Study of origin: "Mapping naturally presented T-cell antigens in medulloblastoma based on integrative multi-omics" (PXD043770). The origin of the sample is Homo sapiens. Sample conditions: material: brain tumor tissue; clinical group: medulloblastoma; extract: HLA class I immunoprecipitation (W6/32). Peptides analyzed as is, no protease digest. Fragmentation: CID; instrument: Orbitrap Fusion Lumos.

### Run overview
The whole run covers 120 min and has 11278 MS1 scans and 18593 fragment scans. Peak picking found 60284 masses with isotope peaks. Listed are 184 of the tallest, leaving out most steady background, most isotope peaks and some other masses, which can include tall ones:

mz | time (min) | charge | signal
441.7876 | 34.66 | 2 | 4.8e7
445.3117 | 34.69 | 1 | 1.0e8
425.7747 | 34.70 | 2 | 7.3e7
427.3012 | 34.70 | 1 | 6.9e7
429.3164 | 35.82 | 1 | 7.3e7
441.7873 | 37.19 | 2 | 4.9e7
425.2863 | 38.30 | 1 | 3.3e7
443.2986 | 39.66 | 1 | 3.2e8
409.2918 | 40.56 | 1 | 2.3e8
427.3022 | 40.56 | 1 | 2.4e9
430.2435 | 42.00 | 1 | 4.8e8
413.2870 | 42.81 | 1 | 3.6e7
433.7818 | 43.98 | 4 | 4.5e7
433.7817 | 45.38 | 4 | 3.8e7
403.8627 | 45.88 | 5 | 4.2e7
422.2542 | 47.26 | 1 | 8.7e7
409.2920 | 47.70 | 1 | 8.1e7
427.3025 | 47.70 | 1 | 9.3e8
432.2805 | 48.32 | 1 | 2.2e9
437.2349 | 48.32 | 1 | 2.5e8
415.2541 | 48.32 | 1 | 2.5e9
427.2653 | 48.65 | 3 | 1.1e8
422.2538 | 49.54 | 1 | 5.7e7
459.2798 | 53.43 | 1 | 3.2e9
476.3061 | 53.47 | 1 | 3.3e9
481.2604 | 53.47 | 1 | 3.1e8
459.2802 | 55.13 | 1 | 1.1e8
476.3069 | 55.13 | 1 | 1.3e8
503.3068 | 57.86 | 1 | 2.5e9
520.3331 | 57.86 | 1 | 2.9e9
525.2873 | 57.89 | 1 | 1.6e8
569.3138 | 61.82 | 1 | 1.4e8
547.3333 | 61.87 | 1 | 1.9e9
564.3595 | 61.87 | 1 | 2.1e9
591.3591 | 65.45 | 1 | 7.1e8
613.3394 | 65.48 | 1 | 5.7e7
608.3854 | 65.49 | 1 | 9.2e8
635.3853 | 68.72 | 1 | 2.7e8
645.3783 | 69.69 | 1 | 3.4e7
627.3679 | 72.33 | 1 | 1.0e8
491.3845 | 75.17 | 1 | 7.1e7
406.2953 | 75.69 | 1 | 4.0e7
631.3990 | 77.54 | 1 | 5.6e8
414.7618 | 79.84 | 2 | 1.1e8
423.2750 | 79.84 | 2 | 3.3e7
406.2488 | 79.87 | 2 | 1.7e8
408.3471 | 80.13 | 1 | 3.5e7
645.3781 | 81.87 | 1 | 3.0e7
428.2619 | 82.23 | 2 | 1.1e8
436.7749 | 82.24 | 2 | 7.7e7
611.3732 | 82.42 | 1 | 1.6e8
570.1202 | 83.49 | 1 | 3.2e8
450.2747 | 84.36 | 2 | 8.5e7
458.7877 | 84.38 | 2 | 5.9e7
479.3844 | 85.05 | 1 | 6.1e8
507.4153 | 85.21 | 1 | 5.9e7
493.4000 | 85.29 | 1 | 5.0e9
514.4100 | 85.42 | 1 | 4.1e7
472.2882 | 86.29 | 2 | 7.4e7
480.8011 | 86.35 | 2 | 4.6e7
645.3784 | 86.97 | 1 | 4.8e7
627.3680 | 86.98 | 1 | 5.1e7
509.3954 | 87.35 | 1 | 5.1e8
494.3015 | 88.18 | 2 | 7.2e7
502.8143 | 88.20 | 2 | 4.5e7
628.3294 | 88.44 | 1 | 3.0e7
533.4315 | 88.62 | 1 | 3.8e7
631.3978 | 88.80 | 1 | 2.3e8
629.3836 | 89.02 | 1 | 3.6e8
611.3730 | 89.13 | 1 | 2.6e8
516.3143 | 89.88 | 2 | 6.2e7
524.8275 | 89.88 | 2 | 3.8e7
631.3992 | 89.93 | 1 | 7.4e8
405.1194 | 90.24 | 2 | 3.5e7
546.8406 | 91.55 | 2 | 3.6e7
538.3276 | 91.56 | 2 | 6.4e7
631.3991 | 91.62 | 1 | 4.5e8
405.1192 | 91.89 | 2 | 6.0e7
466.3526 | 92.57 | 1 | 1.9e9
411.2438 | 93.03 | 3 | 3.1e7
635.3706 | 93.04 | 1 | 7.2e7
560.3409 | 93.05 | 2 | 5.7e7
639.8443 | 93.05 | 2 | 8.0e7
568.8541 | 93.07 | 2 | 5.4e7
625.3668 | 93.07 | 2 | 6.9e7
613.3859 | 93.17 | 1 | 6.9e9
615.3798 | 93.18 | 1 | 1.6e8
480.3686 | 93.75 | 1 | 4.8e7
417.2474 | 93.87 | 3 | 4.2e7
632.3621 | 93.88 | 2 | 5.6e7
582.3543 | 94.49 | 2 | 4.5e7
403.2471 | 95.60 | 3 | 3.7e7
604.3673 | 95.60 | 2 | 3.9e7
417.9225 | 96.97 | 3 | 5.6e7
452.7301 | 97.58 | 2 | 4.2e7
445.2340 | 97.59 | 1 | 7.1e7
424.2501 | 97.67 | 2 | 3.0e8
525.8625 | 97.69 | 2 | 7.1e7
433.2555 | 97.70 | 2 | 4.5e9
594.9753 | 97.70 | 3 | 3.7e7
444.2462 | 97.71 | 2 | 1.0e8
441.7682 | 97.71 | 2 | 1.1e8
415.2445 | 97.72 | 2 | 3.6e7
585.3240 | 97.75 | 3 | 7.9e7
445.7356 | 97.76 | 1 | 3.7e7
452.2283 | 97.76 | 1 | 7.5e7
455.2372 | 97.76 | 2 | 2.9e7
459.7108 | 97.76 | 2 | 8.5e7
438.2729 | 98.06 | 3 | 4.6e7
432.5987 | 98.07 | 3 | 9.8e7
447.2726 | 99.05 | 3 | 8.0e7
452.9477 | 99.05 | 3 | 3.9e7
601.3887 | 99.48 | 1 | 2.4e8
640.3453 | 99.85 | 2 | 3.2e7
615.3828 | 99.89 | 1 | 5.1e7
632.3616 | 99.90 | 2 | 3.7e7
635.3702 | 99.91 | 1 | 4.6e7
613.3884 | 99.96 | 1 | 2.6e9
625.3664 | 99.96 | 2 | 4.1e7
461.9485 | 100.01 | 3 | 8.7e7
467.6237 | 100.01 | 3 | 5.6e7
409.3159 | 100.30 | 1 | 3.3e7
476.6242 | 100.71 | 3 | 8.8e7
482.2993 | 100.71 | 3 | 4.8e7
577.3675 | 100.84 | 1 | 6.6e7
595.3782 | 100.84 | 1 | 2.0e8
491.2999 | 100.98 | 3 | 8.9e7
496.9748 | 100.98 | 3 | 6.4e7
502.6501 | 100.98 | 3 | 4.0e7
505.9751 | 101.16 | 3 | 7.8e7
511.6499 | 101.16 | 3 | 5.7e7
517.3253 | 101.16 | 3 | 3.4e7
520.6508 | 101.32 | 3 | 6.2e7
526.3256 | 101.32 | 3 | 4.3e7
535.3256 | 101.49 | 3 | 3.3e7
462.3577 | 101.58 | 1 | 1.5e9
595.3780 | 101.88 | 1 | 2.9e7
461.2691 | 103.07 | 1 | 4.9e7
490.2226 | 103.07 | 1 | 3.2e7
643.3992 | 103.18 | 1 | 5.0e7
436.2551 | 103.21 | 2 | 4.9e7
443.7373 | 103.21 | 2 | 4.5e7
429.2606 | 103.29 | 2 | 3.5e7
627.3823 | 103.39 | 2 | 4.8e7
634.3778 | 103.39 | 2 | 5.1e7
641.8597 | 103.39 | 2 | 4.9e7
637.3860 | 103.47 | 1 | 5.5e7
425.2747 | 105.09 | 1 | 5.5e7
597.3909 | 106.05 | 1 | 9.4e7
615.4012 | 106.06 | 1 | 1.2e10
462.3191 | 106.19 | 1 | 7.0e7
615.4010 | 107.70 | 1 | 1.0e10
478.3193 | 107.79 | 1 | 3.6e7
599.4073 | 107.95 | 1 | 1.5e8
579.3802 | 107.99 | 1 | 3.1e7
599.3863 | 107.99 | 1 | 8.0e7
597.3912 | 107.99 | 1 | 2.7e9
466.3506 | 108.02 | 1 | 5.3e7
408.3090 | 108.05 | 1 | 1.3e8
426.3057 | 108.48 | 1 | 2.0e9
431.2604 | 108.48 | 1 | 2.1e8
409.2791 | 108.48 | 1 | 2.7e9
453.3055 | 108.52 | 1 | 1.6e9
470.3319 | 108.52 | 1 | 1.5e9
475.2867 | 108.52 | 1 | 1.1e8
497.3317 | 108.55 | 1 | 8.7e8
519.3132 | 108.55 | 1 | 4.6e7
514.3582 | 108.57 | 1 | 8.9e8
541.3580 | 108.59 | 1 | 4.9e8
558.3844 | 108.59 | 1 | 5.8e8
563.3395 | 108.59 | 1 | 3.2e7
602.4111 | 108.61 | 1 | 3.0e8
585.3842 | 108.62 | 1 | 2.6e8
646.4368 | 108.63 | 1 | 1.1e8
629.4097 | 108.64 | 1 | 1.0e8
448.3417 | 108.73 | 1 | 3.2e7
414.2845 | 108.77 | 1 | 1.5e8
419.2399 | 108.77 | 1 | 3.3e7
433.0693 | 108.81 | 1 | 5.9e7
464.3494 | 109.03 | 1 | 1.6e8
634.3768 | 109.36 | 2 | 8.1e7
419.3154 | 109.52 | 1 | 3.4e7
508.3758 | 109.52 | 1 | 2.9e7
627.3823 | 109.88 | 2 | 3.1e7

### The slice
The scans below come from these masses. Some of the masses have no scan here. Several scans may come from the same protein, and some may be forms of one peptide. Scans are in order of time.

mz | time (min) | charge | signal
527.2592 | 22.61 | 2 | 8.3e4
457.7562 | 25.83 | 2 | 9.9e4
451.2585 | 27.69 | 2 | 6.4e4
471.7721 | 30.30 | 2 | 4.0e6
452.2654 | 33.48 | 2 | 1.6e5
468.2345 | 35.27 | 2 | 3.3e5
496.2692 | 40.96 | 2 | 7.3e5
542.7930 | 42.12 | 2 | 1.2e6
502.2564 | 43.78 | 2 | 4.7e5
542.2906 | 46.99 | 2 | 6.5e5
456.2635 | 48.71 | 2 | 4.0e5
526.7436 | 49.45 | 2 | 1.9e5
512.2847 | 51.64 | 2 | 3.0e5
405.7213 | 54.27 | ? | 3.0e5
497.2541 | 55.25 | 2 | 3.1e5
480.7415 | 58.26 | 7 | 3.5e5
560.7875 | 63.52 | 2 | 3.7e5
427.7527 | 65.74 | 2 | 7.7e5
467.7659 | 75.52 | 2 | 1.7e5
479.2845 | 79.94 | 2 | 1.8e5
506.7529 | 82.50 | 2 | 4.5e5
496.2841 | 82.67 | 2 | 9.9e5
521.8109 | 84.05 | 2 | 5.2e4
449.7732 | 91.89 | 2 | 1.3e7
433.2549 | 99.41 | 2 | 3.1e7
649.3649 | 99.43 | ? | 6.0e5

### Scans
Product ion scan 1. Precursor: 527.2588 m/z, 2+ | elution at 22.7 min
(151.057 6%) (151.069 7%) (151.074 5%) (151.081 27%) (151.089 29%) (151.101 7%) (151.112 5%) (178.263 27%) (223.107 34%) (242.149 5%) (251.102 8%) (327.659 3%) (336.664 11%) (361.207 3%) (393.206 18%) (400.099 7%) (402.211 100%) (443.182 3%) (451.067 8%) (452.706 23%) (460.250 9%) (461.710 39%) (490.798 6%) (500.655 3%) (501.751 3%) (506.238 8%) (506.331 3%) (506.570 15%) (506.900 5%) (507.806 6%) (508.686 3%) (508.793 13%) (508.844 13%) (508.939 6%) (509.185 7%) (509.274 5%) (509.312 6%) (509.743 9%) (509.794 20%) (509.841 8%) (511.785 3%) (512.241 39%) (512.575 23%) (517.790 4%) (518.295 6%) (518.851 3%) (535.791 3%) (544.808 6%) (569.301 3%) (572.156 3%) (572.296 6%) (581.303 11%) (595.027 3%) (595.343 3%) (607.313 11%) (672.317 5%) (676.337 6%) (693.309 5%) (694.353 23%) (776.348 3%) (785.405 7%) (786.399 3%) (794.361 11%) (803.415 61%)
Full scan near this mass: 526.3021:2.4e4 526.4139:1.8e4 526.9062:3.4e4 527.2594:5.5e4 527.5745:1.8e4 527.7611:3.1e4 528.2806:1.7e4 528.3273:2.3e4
Candidate sequences:
- SYPHHATQL (85%)
- none of these (15%)
From: Ataxin-2-like protein (ATXN2L, Q8WWM7)
Marked peaks: a2 = 223.107, y2-18 = 242.149, b2 = 251.102, y3 = 361.207, y7-18^2+ = 393.206, y7^2+ = 402.211, b8-18^2+ = 452.706, b8^2+ = 461.710, y5 = 569.301, int. PHHATQ = 672.317, b6 = 693.309, b7-18 = 776.348, y7-18 = 785.405, b7 = 794.361, y7 = 803.415

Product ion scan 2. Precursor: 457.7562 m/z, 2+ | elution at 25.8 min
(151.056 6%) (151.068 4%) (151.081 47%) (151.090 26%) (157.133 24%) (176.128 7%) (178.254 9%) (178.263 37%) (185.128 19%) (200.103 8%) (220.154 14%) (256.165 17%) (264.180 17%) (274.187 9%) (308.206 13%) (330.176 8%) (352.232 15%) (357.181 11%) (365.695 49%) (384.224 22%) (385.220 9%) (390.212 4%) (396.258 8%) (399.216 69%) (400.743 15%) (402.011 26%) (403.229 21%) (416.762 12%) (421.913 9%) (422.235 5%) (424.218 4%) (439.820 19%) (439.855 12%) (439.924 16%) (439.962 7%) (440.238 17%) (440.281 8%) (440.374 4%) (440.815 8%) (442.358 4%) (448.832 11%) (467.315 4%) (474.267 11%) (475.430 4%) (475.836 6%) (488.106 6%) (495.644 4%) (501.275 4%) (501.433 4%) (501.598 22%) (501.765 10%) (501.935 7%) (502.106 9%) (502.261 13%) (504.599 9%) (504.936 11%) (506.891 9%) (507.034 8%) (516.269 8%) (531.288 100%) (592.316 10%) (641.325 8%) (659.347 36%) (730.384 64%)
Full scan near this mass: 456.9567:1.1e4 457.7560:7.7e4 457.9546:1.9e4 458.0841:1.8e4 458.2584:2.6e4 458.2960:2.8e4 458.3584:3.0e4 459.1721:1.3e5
Candidate sequences:
- ALAQGAERV (99%)
From: Potassium voltage-gated channel subfamily E regulatory beta subunit 5 (KCNE5, Q9UJ90)
Marked peaks: a2 = 157.133, b2 = 185.128, int. AQ = 200.103, b3 = 256.165, y2 = 274.187, y6^2+ = 330.176, y7-17^2+ = 357.181, y7^2+ = 365.695, b4 = 384.224, y3-18 = 385.220, b8-18^2+ = 390.212, b8^2+ = 399.216, y3 = 403.229, y8^2+ = 422.235, b5-17 = 424.218, y4 = 474.267, y5 = 531.288, b7 = 641.325, y6 = 659.347, y7 = 730.384

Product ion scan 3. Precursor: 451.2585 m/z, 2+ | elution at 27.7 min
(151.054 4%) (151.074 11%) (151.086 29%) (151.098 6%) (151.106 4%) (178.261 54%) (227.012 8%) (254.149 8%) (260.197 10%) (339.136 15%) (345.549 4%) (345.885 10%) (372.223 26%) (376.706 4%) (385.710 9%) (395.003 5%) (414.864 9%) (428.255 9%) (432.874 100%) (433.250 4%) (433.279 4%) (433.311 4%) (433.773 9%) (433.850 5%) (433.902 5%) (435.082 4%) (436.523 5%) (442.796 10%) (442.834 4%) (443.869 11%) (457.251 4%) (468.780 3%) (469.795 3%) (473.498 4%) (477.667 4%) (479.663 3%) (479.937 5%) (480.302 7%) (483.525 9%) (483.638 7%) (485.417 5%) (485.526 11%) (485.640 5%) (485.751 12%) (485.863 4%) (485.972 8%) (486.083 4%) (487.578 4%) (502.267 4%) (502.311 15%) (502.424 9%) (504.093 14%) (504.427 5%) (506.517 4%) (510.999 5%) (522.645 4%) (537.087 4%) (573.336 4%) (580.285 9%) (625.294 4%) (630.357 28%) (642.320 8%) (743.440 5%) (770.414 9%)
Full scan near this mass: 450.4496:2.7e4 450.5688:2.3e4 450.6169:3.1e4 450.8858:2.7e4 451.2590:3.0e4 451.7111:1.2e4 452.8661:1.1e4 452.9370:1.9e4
Candidate sequences:
- ASIGNAQKL (75%)
- ASLQNQKL (15%)
From: PDZ and LIM domain protein 1 (PDLIM1, O00151), if the peptide is right
Marked peaks (best match): b3-18 = 254.149, y2 = 260.197, y7^2+ = 372.223, b8-18^2+ = 376.706, b8^2+ = 385.710, y5 = 573.336, b7-17 = 625.294, y6 = 630.357, b7 = 642.320, y7 = 743.440, b8 = 770.414

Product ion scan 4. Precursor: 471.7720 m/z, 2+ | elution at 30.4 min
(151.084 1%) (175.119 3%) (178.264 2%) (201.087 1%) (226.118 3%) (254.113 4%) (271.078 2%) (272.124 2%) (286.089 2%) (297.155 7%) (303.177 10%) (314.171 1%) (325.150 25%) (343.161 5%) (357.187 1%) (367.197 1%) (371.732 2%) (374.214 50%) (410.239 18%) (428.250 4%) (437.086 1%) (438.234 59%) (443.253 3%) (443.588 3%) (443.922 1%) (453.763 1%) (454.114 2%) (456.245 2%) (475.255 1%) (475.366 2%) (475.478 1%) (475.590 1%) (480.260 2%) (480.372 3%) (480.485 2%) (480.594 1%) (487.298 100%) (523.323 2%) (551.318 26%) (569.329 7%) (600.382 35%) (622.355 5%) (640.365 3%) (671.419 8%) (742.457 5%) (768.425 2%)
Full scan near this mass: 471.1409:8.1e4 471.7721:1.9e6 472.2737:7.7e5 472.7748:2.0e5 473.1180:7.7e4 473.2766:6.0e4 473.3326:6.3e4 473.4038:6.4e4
Candidate sequences:
- EAAAIIAQR (99%)
From: Drebrin (DBN1, Q16643)
Marked peaks: y1 = 175.119, b2 = 201.087, b3-18 = 254.113, b3 = 272.124, y2 = 303.177, b4-18 = 325.150, b4 = 343.161, y3-17 = 357.187, y7^2+ = 371.732, y3 = 374.214, a5 = 428.250, b5-18 = 438.234, b5 = 456.245, y4 = 487.298, b6-18 = 551.318, b6 = 569.329, y5 = 600.382, b7-18 = 622.355, b7 = 640.365, y6 = 671.419, y7 = 742.457, b8 = 768.425

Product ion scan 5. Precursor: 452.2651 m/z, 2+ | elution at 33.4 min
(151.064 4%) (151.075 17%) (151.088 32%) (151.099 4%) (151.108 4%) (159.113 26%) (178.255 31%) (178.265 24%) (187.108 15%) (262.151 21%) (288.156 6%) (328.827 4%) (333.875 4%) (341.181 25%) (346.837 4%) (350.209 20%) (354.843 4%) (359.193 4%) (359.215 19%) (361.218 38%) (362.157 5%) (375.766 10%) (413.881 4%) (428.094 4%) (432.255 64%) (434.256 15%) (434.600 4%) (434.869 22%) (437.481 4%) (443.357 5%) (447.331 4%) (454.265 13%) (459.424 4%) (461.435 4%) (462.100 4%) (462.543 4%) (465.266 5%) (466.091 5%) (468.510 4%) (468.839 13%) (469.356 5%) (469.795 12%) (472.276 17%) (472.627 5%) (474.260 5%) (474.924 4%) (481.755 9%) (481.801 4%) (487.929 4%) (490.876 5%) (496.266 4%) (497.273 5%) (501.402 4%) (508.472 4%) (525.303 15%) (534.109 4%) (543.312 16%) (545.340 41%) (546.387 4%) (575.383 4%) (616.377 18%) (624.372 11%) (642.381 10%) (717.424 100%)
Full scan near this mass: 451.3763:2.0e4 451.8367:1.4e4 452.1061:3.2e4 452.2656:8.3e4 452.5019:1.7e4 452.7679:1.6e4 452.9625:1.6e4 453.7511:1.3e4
Candidate sequences:
- SVTALAVSR (99%)
From: E3 ubiquitin-protein ligase TRAF7 (TRAF7, Q6Q0C0)
Marked peaks: a2 = 159.113, b2 = 187.108, y2 = 262.151, b3 = 288.156, b4-18 = 341.181, y7-18^2+ = 350.209, b4 = 359.193, y7^2+ = 359.215, y3 = 361.218, y4 = 432.255, b5-18 = 454.265, b5 = 472.276, b6-18 = 525.303, b6 = 543.312, y5 = 545.340, y6 = 616.377, b7-18 = 624.372, b7 = 642.381, y7 = 717.424

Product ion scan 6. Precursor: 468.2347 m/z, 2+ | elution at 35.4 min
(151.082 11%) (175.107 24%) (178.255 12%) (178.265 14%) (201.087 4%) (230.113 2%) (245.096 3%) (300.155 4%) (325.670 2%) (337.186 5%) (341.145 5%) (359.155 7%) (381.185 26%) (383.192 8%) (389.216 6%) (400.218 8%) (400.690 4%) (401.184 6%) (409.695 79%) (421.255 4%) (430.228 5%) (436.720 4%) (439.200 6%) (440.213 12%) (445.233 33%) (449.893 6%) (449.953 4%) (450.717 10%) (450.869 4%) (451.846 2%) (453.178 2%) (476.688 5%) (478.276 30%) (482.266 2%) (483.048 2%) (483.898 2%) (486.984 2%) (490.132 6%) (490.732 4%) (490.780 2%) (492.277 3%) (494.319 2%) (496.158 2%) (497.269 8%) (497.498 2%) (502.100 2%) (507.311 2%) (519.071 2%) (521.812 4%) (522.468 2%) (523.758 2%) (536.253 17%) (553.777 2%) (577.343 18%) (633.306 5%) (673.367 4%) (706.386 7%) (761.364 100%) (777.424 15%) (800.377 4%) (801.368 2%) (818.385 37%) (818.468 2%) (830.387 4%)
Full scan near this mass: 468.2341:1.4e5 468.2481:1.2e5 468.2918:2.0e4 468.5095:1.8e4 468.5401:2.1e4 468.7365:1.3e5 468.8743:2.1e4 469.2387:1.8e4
Candidate sequences:
- M[+15.9949]PPPPPQGV (95%)
From: Double-strand-break repair protein rad21 homolog (RAD21, O60216)
Marked peaks: y2 = 175.107, b2 = 245.096, y4-17 = 383.192, int. PPPP = 389.216, y4 = 400.218, b4 = 439.200, y5 = 497.269, b5 = 536.253, b6 = 633.306, b7 = 761.364, b8-18 = 800.377, b8 = 818.385

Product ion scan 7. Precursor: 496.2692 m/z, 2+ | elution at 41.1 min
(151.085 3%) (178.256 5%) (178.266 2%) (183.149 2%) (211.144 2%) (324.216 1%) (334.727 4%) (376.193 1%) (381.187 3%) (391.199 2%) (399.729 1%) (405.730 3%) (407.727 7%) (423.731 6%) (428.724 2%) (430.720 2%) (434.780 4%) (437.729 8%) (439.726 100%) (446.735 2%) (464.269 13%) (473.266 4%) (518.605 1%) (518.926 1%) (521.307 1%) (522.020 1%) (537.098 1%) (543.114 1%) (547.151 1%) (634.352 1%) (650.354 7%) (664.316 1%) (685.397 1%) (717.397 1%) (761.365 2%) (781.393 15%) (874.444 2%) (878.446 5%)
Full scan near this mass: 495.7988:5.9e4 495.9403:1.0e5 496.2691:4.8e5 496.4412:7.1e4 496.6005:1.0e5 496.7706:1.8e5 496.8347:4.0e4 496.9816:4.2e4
Candidate sequences:
- IPMGKSM[+15.9949]LV (85%)
- IPM[+15.9949]GKSMLV (15%)
From: Insulin-like growth factor 2 (IGF2, P01344)
Marked peaks (best match): a2 = 183.149, b2 = 211.144, b7^2+ = 381.187, y7^2+ = 391.199, y8-64^2+ = 407.727, b8-18^2+ = 428.724, y8-18^2+ = 430.720, b8^2+ = 437.729, y8^2+ = 439.726, p-64^2+ = 464.269, y6 = 650.354, y7-64 = 717.397, b7 = 761.365, y7 = 781.393, b8 = 874.444, y8 = 878.446

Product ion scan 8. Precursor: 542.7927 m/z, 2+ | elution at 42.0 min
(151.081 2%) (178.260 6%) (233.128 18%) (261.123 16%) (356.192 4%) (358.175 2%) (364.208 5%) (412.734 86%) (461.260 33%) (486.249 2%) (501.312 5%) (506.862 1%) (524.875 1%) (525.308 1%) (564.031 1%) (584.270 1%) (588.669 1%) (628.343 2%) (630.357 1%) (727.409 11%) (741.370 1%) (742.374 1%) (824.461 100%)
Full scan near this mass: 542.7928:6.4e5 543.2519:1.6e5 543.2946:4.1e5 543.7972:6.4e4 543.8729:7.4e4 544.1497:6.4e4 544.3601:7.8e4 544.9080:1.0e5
Candidate sequences:
- YPPPEVRNI (99%)
From: Splicing factor 3A subunit 1 (SF3A1, Q15459)
Marked peaks: a2 = 233.128, b2 = 261.123, b3 = 358.175, y6^2+ = 364.208, y7^2+ = 412.734, y8^2+ = 461.260, y4 = 501.312, b5 = 584.270, y5 = 630.357, y6 = 727.409, y7 = 824.461

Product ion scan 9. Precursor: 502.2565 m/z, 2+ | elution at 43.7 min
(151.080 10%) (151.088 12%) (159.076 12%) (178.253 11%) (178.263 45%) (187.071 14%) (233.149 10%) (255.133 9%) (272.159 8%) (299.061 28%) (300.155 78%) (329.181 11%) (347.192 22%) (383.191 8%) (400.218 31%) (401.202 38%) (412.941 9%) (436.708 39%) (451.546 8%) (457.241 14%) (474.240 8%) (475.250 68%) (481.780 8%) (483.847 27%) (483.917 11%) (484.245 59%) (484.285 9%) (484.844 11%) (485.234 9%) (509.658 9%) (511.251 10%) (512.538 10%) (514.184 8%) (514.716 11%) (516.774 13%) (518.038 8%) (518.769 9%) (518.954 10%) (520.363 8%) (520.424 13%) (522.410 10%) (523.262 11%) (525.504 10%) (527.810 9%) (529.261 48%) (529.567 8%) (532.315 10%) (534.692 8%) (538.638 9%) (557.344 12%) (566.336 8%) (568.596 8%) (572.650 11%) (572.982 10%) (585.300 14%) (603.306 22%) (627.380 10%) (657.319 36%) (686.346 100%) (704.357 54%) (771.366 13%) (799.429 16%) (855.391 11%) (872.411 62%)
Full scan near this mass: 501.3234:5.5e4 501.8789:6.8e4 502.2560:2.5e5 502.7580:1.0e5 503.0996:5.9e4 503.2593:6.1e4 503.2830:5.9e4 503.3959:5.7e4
Candidate sequences:
- DAITQQNTI (99%)
From: PRKC apoptosis WT1 regulator protein (PAWR, Q96IZ0)
Marked peaks: a2 = 159.076, b2 = 187.071, y2 = 233.149, a3 = 272.159, b3 = 300.155, y3-18 = 329.181, y3 = 347.192, b4-18 = 383.191, b4 = 401.202, y4-18 = 457.241, y4 = 475.250, b5-18 = 511.251, b5 = 529.261, y5-18 = 585.300, y5 = 603.306, b6 = 657.319, y6-18 = 686.346, y6 = 704.357, b7 = 771.366, y7-18 = 799.429, b8-17 = 855.391, b8 = 872.411

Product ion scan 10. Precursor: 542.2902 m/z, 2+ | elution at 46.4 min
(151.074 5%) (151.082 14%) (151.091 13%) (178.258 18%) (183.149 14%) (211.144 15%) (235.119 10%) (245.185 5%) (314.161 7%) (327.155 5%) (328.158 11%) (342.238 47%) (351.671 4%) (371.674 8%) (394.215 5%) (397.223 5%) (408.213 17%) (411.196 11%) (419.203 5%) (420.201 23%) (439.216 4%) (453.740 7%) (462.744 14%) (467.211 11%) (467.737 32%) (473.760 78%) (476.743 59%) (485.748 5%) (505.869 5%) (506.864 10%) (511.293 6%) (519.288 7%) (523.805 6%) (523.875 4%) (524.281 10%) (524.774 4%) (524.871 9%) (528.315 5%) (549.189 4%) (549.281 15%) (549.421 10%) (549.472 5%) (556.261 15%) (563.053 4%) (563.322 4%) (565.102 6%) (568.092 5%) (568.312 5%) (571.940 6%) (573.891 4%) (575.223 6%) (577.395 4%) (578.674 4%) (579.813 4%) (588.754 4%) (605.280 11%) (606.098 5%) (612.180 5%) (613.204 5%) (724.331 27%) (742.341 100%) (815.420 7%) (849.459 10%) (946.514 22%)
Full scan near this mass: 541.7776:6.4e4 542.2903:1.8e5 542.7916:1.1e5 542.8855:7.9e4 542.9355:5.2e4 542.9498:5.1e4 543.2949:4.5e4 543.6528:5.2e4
Candidate sequences:
- HPPSHWPLI (99%)
From: Catenin beta-1 (CTNNB1, P35222)
Marked peaks: int. PL-28 = 183.149, int. PL = 211.144, b2 = 235.119, y2 = 245.185, b3-18 = 314.161, y3 = 342.238, b6^2+ = 371.674, int. WPL = 397.223, b7-18^2+ = 411.196, b4 = 419.203, b7^2+ = 420.201, b8-18^2+ = 467.737, y8^2+ = 473.760, b8^2+ = 476.743, y4 = 528.315, b5 = 556.261, int. PPSHW = 605.280, b6-18 = 724.331, b6 = 742.341, y7 = 849.459, y8 = 946.514

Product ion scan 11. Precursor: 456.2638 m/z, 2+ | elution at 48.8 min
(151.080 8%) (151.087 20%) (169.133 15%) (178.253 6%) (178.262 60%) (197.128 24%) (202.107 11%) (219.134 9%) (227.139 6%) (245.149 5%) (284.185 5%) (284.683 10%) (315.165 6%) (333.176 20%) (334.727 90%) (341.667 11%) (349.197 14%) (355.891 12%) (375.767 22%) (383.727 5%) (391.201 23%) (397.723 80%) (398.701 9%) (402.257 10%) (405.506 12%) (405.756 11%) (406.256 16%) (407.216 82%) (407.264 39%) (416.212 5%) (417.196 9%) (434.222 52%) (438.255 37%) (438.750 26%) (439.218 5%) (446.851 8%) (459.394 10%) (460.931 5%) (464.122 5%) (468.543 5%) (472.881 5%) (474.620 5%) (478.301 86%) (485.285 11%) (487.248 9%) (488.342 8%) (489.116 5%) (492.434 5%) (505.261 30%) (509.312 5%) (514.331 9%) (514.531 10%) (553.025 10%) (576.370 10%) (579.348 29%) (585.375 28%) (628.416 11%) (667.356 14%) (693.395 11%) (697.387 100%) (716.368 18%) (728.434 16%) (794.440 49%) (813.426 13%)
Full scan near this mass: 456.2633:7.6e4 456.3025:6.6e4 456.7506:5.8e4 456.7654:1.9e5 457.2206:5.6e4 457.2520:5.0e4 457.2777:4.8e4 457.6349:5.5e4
Candidate sequences:
- VPPLATNTV (98%)
From: Histone deacetylase complex subunit SAP130 (SAP130, Q9H0E3)
Marked peaks: a2 = 169.133, b2 = 197.128, y2 = 219.134, y3-18 = 315.165, y3 = 333.176, b4 = 407.264, y4-18 = 416.212, y4-17 = 417.196, y4 = 434.222, b5 = 478.301, y5-18 = 487.248, y5 = 505.261, b6 = 579.348, b7 = 693.395, y7-18 = 697.387, b8 = 794.440

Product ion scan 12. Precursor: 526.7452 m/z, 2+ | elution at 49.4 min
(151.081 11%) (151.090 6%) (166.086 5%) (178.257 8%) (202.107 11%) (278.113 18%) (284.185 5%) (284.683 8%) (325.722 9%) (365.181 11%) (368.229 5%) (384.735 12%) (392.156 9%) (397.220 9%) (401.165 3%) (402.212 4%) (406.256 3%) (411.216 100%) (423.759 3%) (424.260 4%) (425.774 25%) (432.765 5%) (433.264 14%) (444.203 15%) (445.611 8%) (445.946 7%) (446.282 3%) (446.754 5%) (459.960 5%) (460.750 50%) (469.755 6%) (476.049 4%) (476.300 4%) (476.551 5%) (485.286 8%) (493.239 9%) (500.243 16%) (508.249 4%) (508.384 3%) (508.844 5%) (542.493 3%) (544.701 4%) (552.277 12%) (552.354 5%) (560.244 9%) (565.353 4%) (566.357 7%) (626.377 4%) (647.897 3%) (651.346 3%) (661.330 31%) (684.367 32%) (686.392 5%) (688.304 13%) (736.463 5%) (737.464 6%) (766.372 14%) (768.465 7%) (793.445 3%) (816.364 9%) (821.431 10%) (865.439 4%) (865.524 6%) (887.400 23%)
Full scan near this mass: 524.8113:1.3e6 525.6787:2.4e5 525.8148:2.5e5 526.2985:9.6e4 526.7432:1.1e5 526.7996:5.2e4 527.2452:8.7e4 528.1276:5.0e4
Candidate sequences:
- NYNPAQQAF (99%)
From: CCR4-NOT transcription complex subunit 2 (CNOT2, Q9NZN8)
Marked peaks: y1 = 166.086, b2 = 278.113, y3 = 365.181, b3 = 392.156, y4 = 493.239, b5 = 560.244, y6 = 661.330, b6 = 688.304, b7 = 816.364, b8 = 887.400

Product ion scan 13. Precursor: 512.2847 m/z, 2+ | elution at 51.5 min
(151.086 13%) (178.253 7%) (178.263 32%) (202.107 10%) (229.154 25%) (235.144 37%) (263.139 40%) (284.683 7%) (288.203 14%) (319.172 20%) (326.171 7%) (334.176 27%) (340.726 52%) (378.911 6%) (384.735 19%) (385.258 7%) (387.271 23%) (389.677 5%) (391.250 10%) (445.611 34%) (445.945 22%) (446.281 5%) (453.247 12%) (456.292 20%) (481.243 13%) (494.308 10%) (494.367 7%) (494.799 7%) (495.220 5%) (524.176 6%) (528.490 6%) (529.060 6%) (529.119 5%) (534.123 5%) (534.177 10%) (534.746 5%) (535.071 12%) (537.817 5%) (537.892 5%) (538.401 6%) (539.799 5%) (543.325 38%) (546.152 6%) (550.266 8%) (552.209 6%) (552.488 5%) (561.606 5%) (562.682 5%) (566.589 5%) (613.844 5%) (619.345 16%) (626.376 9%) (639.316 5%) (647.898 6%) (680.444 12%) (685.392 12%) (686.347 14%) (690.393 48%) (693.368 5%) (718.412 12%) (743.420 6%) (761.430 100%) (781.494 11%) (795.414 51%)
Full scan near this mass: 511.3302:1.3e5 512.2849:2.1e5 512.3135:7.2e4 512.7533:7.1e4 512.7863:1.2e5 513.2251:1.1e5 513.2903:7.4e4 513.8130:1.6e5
Candidate sequences:
- VYAFSARPL (99%)
From: Glutathione peroxidase 1 (GPX1, P07203)
Marked peaks: y2 = 229.154, a2 = 235.144, b2 = 263.139, b3 = 334.176, y3 = 385.258, a4 = 453.247, y4 = 456.292, b4 = 481.243, y5 = 543.325, b5-18 = 550.266, b6 = 639.316, y6 = 690.393, y7-18 = 743.420, y7 = 761.430, b7 = 795.414

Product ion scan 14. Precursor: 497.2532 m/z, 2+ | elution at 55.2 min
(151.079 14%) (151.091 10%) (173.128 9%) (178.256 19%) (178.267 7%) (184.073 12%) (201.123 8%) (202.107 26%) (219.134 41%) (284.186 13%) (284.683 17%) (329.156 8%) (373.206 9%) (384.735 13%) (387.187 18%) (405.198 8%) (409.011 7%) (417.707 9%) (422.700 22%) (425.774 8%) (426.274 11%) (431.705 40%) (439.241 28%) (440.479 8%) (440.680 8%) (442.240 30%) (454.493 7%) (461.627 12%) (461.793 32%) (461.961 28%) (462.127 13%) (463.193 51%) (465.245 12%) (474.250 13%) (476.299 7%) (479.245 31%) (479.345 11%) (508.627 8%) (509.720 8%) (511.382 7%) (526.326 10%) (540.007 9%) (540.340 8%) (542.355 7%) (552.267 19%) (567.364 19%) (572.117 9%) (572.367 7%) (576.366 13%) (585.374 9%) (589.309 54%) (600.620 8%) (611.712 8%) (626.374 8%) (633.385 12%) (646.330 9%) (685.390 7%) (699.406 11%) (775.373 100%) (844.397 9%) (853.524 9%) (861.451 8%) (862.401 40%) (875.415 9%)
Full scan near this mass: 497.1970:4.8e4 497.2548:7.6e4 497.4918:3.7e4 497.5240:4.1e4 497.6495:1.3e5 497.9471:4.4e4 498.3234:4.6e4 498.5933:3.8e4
Candidate sequences:
- DGRIFGESI (99%)
From: Nucleoporin NUP35 (NUP35, Q8NFH5)
Marked peaks: y2-18 = 201.123, y2 = 219.134, b3 = 329.156, y4-18 = 387.187, y4 = 405.198, b8-18^2+ = 422.700, b8^2+ = 431.705, b4 = 442.240, y5 = 552.267, b5 = 589.309, b6 = 646.330, b7 = 775.373, b8-18 = 844.397, y8-17 = 861.451, b8 = 862.401

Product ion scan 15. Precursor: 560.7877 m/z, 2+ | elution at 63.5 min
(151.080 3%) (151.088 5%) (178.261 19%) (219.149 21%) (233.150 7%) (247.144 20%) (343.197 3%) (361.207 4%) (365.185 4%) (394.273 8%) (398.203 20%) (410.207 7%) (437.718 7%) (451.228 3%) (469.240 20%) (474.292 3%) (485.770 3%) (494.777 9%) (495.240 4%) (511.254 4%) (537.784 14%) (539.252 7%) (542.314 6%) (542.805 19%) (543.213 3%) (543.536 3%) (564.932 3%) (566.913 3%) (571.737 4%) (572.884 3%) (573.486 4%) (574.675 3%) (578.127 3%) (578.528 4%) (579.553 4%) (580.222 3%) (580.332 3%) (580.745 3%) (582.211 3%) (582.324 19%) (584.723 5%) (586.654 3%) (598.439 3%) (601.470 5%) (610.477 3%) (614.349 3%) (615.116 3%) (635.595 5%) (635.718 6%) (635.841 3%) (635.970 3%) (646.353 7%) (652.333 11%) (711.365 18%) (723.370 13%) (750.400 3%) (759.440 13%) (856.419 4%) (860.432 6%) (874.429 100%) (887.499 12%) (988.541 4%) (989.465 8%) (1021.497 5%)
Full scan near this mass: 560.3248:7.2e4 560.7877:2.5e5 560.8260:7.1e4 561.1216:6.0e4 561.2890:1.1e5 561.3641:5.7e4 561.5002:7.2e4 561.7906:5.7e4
Candidate sequences:
- VFYELAHEL (99%)
From: Endothelial PAS domain-containing protein 1 (EPAS1, Q99814)
Marked peaks: a2 = 219.149, b2 = 247.144, y3 = 398.203, b3 = 410.207, y7^2+ = 437.718, y4-18 = 451.228, y4 = 469.240, b8^2+ = 495.240, y8^2+ = 511.254, b4 = 539.252, y5 = 582.324, b5 = 652.333, y6 = 711.365, b6 = 723.370, y7-18 = 856.419, b7 = 860.432, y7 = 874.429, b8 = 989.465, y8 = 1021.497

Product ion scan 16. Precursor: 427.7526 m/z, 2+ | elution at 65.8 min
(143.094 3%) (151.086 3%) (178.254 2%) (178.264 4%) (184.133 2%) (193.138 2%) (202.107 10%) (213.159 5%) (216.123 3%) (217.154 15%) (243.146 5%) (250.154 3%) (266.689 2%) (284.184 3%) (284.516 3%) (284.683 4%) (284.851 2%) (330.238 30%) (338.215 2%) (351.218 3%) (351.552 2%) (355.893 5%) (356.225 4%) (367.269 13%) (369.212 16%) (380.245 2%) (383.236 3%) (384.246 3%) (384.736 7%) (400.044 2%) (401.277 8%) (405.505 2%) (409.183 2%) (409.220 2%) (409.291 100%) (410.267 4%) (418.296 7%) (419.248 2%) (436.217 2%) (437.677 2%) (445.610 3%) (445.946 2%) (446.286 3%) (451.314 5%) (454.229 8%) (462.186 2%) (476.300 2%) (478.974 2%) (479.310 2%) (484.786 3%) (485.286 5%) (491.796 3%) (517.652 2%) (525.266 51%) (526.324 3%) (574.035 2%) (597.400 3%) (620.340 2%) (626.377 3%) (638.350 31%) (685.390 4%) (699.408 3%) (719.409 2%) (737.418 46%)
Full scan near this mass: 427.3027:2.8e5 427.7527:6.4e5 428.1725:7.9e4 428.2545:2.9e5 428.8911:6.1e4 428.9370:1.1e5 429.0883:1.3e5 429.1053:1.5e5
Candidate sequences:
- ADAPVALVV (99%)
From: Zinc phosphodiesterase ELAC protein 2 (ELAC2, Q9BQ52)
Marked peaks: int. LV = 213.159, y2 = 217.154, y3 = 330.238, y4 = 401.277, b5-18 = 436.217, b5 = 454.229, b6 = 525.266, y6 = 597.400, b7-18 = 620.340, b7 = 638.350, b8-18 = 719.409, b8 = 737.418

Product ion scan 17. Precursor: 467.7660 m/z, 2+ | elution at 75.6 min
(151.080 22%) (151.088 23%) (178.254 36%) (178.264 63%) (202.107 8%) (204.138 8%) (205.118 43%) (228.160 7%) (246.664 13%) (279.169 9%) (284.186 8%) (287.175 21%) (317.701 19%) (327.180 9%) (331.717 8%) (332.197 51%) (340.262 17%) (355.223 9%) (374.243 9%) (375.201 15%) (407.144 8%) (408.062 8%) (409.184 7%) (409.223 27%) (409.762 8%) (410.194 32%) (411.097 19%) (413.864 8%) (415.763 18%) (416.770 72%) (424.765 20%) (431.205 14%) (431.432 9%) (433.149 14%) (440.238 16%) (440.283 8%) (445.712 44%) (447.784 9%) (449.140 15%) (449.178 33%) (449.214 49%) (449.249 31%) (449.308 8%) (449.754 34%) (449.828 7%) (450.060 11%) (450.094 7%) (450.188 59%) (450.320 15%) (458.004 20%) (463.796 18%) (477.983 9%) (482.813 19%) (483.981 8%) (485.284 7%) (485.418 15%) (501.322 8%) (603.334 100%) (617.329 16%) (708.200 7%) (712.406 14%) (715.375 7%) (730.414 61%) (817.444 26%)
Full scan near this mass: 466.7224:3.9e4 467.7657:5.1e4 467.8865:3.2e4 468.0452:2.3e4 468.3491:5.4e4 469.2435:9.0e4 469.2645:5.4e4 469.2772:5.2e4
Candidate sequences:
- IAFPTSISV (98%)
From: Proliferation-associated protein 2G4 (PA2G4, Q9UQ80)
Marked peaks: y2 = 205.118, b3 = 332.197, y6 = 603.334, b6 = 617.329, b7-18 = 712.406, b7 = 730.414, b8 = 817.444

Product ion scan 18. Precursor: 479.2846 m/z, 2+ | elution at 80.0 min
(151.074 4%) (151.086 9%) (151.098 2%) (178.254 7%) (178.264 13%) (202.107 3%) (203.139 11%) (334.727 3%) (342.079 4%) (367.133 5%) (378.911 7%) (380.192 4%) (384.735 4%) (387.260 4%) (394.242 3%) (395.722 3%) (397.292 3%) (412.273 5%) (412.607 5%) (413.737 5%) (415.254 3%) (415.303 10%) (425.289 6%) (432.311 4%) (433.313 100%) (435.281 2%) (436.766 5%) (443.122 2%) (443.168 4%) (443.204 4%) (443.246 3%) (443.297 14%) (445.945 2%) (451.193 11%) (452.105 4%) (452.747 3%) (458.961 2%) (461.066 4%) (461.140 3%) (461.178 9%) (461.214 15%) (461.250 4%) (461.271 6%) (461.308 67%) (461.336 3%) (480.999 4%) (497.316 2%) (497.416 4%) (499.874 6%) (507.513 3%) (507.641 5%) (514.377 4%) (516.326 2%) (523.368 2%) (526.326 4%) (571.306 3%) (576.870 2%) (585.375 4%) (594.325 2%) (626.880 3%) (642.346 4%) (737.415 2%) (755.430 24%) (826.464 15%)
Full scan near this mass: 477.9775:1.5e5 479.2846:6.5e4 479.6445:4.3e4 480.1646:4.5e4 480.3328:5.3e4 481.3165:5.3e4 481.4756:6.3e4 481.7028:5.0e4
Candidate sequences:
- SLLEQAIAL (50%)
- TVIQEALAL (20%)
- VVKDEALAI (10%)
- ISLQEALAI (10%)
From: Suppression of tumorigenicity 18 protein (ST18, O60284), if the peptide is right
Marked peaks (best match): y2 = 203.139, y4 = 387.260, a4 = 415.254, b4 = 443.246, b5 = 571.306, b6 = 642.346, b7-18 = 737.415, b7 = 755.430, b8 = 826.464

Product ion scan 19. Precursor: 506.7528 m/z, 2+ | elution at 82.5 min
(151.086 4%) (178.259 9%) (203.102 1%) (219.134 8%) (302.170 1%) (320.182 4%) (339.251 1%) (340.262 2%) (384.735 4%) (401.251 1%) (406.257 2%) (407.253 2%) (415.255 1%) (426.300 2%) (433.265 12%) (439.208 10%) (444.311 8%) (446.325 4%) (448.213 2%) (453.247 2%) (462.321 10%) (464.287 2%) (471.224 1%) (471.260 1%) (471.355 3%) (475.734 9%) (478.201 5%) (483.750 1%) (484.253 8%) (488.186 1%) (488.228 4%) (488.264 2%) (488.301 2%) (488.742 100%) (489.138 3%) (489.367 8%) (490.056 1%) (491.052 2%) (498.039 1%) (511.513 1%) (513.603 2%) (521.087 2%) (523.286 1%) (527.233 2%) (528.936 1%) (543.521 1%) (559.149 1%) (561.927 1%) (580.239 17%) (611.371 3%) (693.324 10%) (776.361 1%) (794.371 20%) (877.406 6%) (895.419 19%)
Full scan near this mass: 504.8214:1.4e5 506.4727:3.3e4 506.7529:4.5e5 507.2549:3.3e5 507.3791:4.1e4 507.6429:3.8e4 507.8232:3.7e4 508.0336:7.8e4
Candidate sequences:
- DPYGFLTTV (99%)
From: Small integral membrane protein 15 (SMIM15, Q7Z3B0)
Marked peaks: y2 = 219.134, y3-18 = 302.170, y3 = 320.182, y4-18 = 415.255, y4 = 433.265, b5 = 580.239, b6 = 693.324, b7-18 = 776.361, b7 = 794.371, b8-18 = 877.406, b8 = 895.419

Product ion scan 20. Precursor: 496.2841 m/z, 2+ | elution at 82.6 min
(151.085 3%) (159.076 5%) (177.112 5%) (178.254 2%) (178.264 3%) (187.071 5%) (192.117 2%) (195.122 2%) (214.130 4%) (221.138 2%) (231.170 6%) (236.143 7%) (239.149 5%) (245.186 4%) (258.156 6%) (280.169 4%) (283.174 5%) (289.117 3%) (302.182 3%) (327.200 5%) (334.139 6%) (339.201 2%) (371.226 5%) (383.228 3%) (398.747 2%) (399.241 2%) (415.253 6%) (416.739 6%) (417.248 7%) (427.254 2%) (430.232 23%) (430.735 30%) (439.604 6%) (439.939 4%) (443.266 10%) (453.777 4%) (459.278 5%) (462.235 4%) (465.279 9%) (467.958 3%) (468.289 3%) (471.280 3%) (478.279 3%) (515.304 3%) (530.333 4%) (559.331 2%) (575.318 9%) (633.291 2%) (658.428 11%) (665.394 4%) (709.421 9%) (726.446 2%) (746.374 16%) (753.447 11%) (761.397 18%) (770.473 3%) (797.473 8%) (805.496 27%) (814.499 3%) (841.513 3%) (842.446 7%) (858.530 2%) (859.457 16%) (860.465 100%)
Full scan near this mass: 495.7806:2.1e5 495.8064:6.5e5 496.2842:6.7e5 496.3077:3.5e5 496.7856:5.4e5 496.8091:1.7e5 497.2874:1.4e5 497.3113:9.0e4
Candidate sequences:
- DAFKIWVI (99%)
From: Switch-associated protein 70 (SWAP70, Q9UH65)
Marked peaks: a2 = 159.076, b2 = 187.071, y2 = 231.170, b3 = 334.139, y3-18 = 399.241, y3 = 417.248, b7^2+ = 430.735, b4 = 462.235, y4 = 530.333, b5 = 575.318, y5 = 658.428, b6 = 761.397, y6 = 805.496, b7 = 860.465

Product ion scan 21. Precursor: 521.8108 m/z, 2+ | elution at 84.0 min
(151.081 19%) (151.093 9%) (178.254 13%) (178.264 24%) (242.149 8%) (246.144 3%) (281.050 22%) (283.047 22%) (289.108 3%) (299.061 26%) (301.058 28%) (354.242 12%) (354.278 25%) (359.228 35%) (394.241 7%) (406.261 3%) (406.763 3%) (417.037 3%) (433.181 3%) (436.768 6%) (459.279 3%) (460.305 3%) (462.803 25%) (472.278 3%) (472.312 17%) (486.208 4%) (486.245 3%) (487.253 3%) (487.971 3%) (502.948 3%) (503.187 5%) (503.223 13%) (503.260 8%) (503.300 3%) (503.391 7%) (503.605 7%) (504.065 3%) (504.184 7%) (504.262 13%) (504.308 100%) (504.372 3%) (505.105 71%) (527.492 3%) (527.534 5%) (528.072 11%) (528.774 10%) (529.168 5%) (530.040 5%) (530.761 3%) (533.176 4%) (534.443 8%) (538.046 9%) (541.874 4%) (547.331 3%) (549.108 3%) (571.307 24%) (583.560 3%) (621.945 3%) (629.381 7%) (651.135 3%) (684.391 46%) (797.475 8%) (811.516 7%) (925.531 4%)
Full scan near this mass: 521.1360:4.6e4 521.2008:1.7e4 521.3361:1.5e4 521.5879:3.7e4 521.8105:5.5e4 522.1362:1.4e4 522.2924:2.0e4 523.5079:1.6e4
Candidate sequences:
- SLQELLIQV (35%)
- DIQTLILQV (15%)
- none of these (50%)
Marked peaks (best match): y2 = 246.144, y3 = 359.228, y4 = 472.312, b5 = 571.307, b6 = 684.391, b7 = 797.475, b8 = 925.531

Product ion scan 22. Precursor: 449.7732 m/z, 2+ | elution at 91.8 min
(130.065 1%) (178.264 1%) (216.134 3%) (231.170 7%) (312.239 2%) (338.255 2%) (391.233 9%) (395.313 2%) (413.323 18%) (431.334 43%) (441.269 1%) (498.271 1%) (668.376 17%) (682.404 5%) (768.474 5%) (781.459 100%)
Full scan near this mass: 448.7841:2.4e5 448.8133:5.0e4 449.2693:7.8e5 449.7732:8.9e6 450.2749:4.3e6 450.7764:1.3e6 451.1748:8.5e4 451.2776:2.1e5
Candidate sequences:
- TPWLGLIV (90%)
From: Metalloproteinase inhibitor 3 (TIMP3, P35625)
Marked peaks: y2 = 231.170, p-17^2+ = 441.269, b4 = 498.271, b6 = 668.376, b7 = 781.459

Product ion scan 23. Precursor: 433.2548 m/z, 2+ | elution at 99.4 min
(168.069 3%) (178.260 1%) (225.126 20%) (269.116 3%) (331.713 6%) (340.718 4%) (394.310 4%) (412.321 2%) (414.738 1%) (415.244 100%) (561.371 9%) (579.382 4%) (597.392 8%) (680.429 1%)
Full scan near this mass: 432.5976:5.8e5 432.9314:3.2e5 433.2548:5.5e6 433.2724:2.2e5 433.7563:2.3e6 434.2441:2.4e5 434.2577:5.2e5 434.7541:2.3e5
Candidate sequences: no peptide assigned

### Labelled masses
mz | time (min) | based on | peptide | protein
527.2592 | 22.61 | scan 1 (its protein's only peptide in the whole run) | SYPHHATQL | ATXN2L (rests on one peptide)
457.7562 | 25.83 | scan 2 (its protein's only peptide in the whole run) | ALAQGAERV | KCNE5 (rests on one peptide)
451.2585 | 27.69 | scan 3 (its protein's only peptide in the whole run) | ASIGNAQKL (uncertain) | PDLIM1, if the peptide is right (rests on one peptide)
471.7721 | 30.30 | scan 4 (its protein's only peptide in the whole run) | EAAAIIAQR | DBN1 (rests on one peptide)
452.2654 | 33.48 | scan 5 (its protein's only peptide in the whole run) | SVTALAVSR | TRAF7 (rests on one peptide)
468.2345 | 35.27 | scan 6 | M[+15.9949]PPPPPQGV | RAD21
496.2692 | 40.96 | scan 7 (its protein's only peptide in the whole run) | IPMGKSM[+15.9949]LV (site uncertain) | IGF2 (rests on one peptide)
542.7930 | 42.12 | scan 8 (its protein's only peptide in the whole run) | YPPPEVRNI | SF3A1 (rests on one peptide)
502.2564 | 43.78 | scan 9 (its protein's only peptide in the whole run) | DAITQQNTI | PAWR (rests on one peptide)
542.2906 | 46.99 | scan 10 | HPPSHWPLI | CTNNB1
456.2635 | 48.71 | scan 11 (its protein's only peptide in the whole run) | VPPLATNTV | SAP130 (rests on one peptide)
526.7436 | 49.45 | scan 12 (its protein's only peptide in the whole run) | NYNPAQQAF | CNOT2 (rests on one peptide)
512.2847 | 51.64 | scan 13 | VYAFSARPL | GPX1
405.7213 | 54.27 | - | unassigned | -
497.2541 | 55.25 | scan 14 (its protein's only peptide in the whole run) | DGRIFGESI | NUP35 (rests on one peptide)
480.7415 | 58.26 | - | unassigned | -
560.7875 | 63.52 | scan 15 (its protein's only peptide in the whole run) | VFYELAHEL | EPAS1 (rests on one peptide)
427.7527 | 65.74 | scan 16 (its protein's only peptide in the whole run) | ADAPVALVV | ELAC2 (rests on one peptide)
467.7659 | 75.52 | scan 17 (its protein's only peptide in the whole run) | IAFPTSISV | PA2G4 (rests on one peptide)
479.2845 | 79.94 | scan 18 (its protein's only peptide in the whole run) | SLLEQAIAL (uncertain) | ST18, if the peptide is right (rests on one peptide)
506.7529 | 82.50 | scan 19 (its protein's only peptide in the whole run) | DPYGFLTTV | SMIM15 (rests on one peptide)
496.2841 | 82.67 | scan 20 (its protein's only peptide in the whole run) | DAFKIWVI | SWAP70 (rests on one peptide)
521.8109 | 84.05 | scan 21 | SLQELLIQV (only a guess) | -
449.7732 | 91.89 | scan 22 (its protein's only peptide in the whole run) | TPWLGLIV | TIMP3 (rests on one peptide)
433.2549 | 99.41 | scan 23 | unassigned | -
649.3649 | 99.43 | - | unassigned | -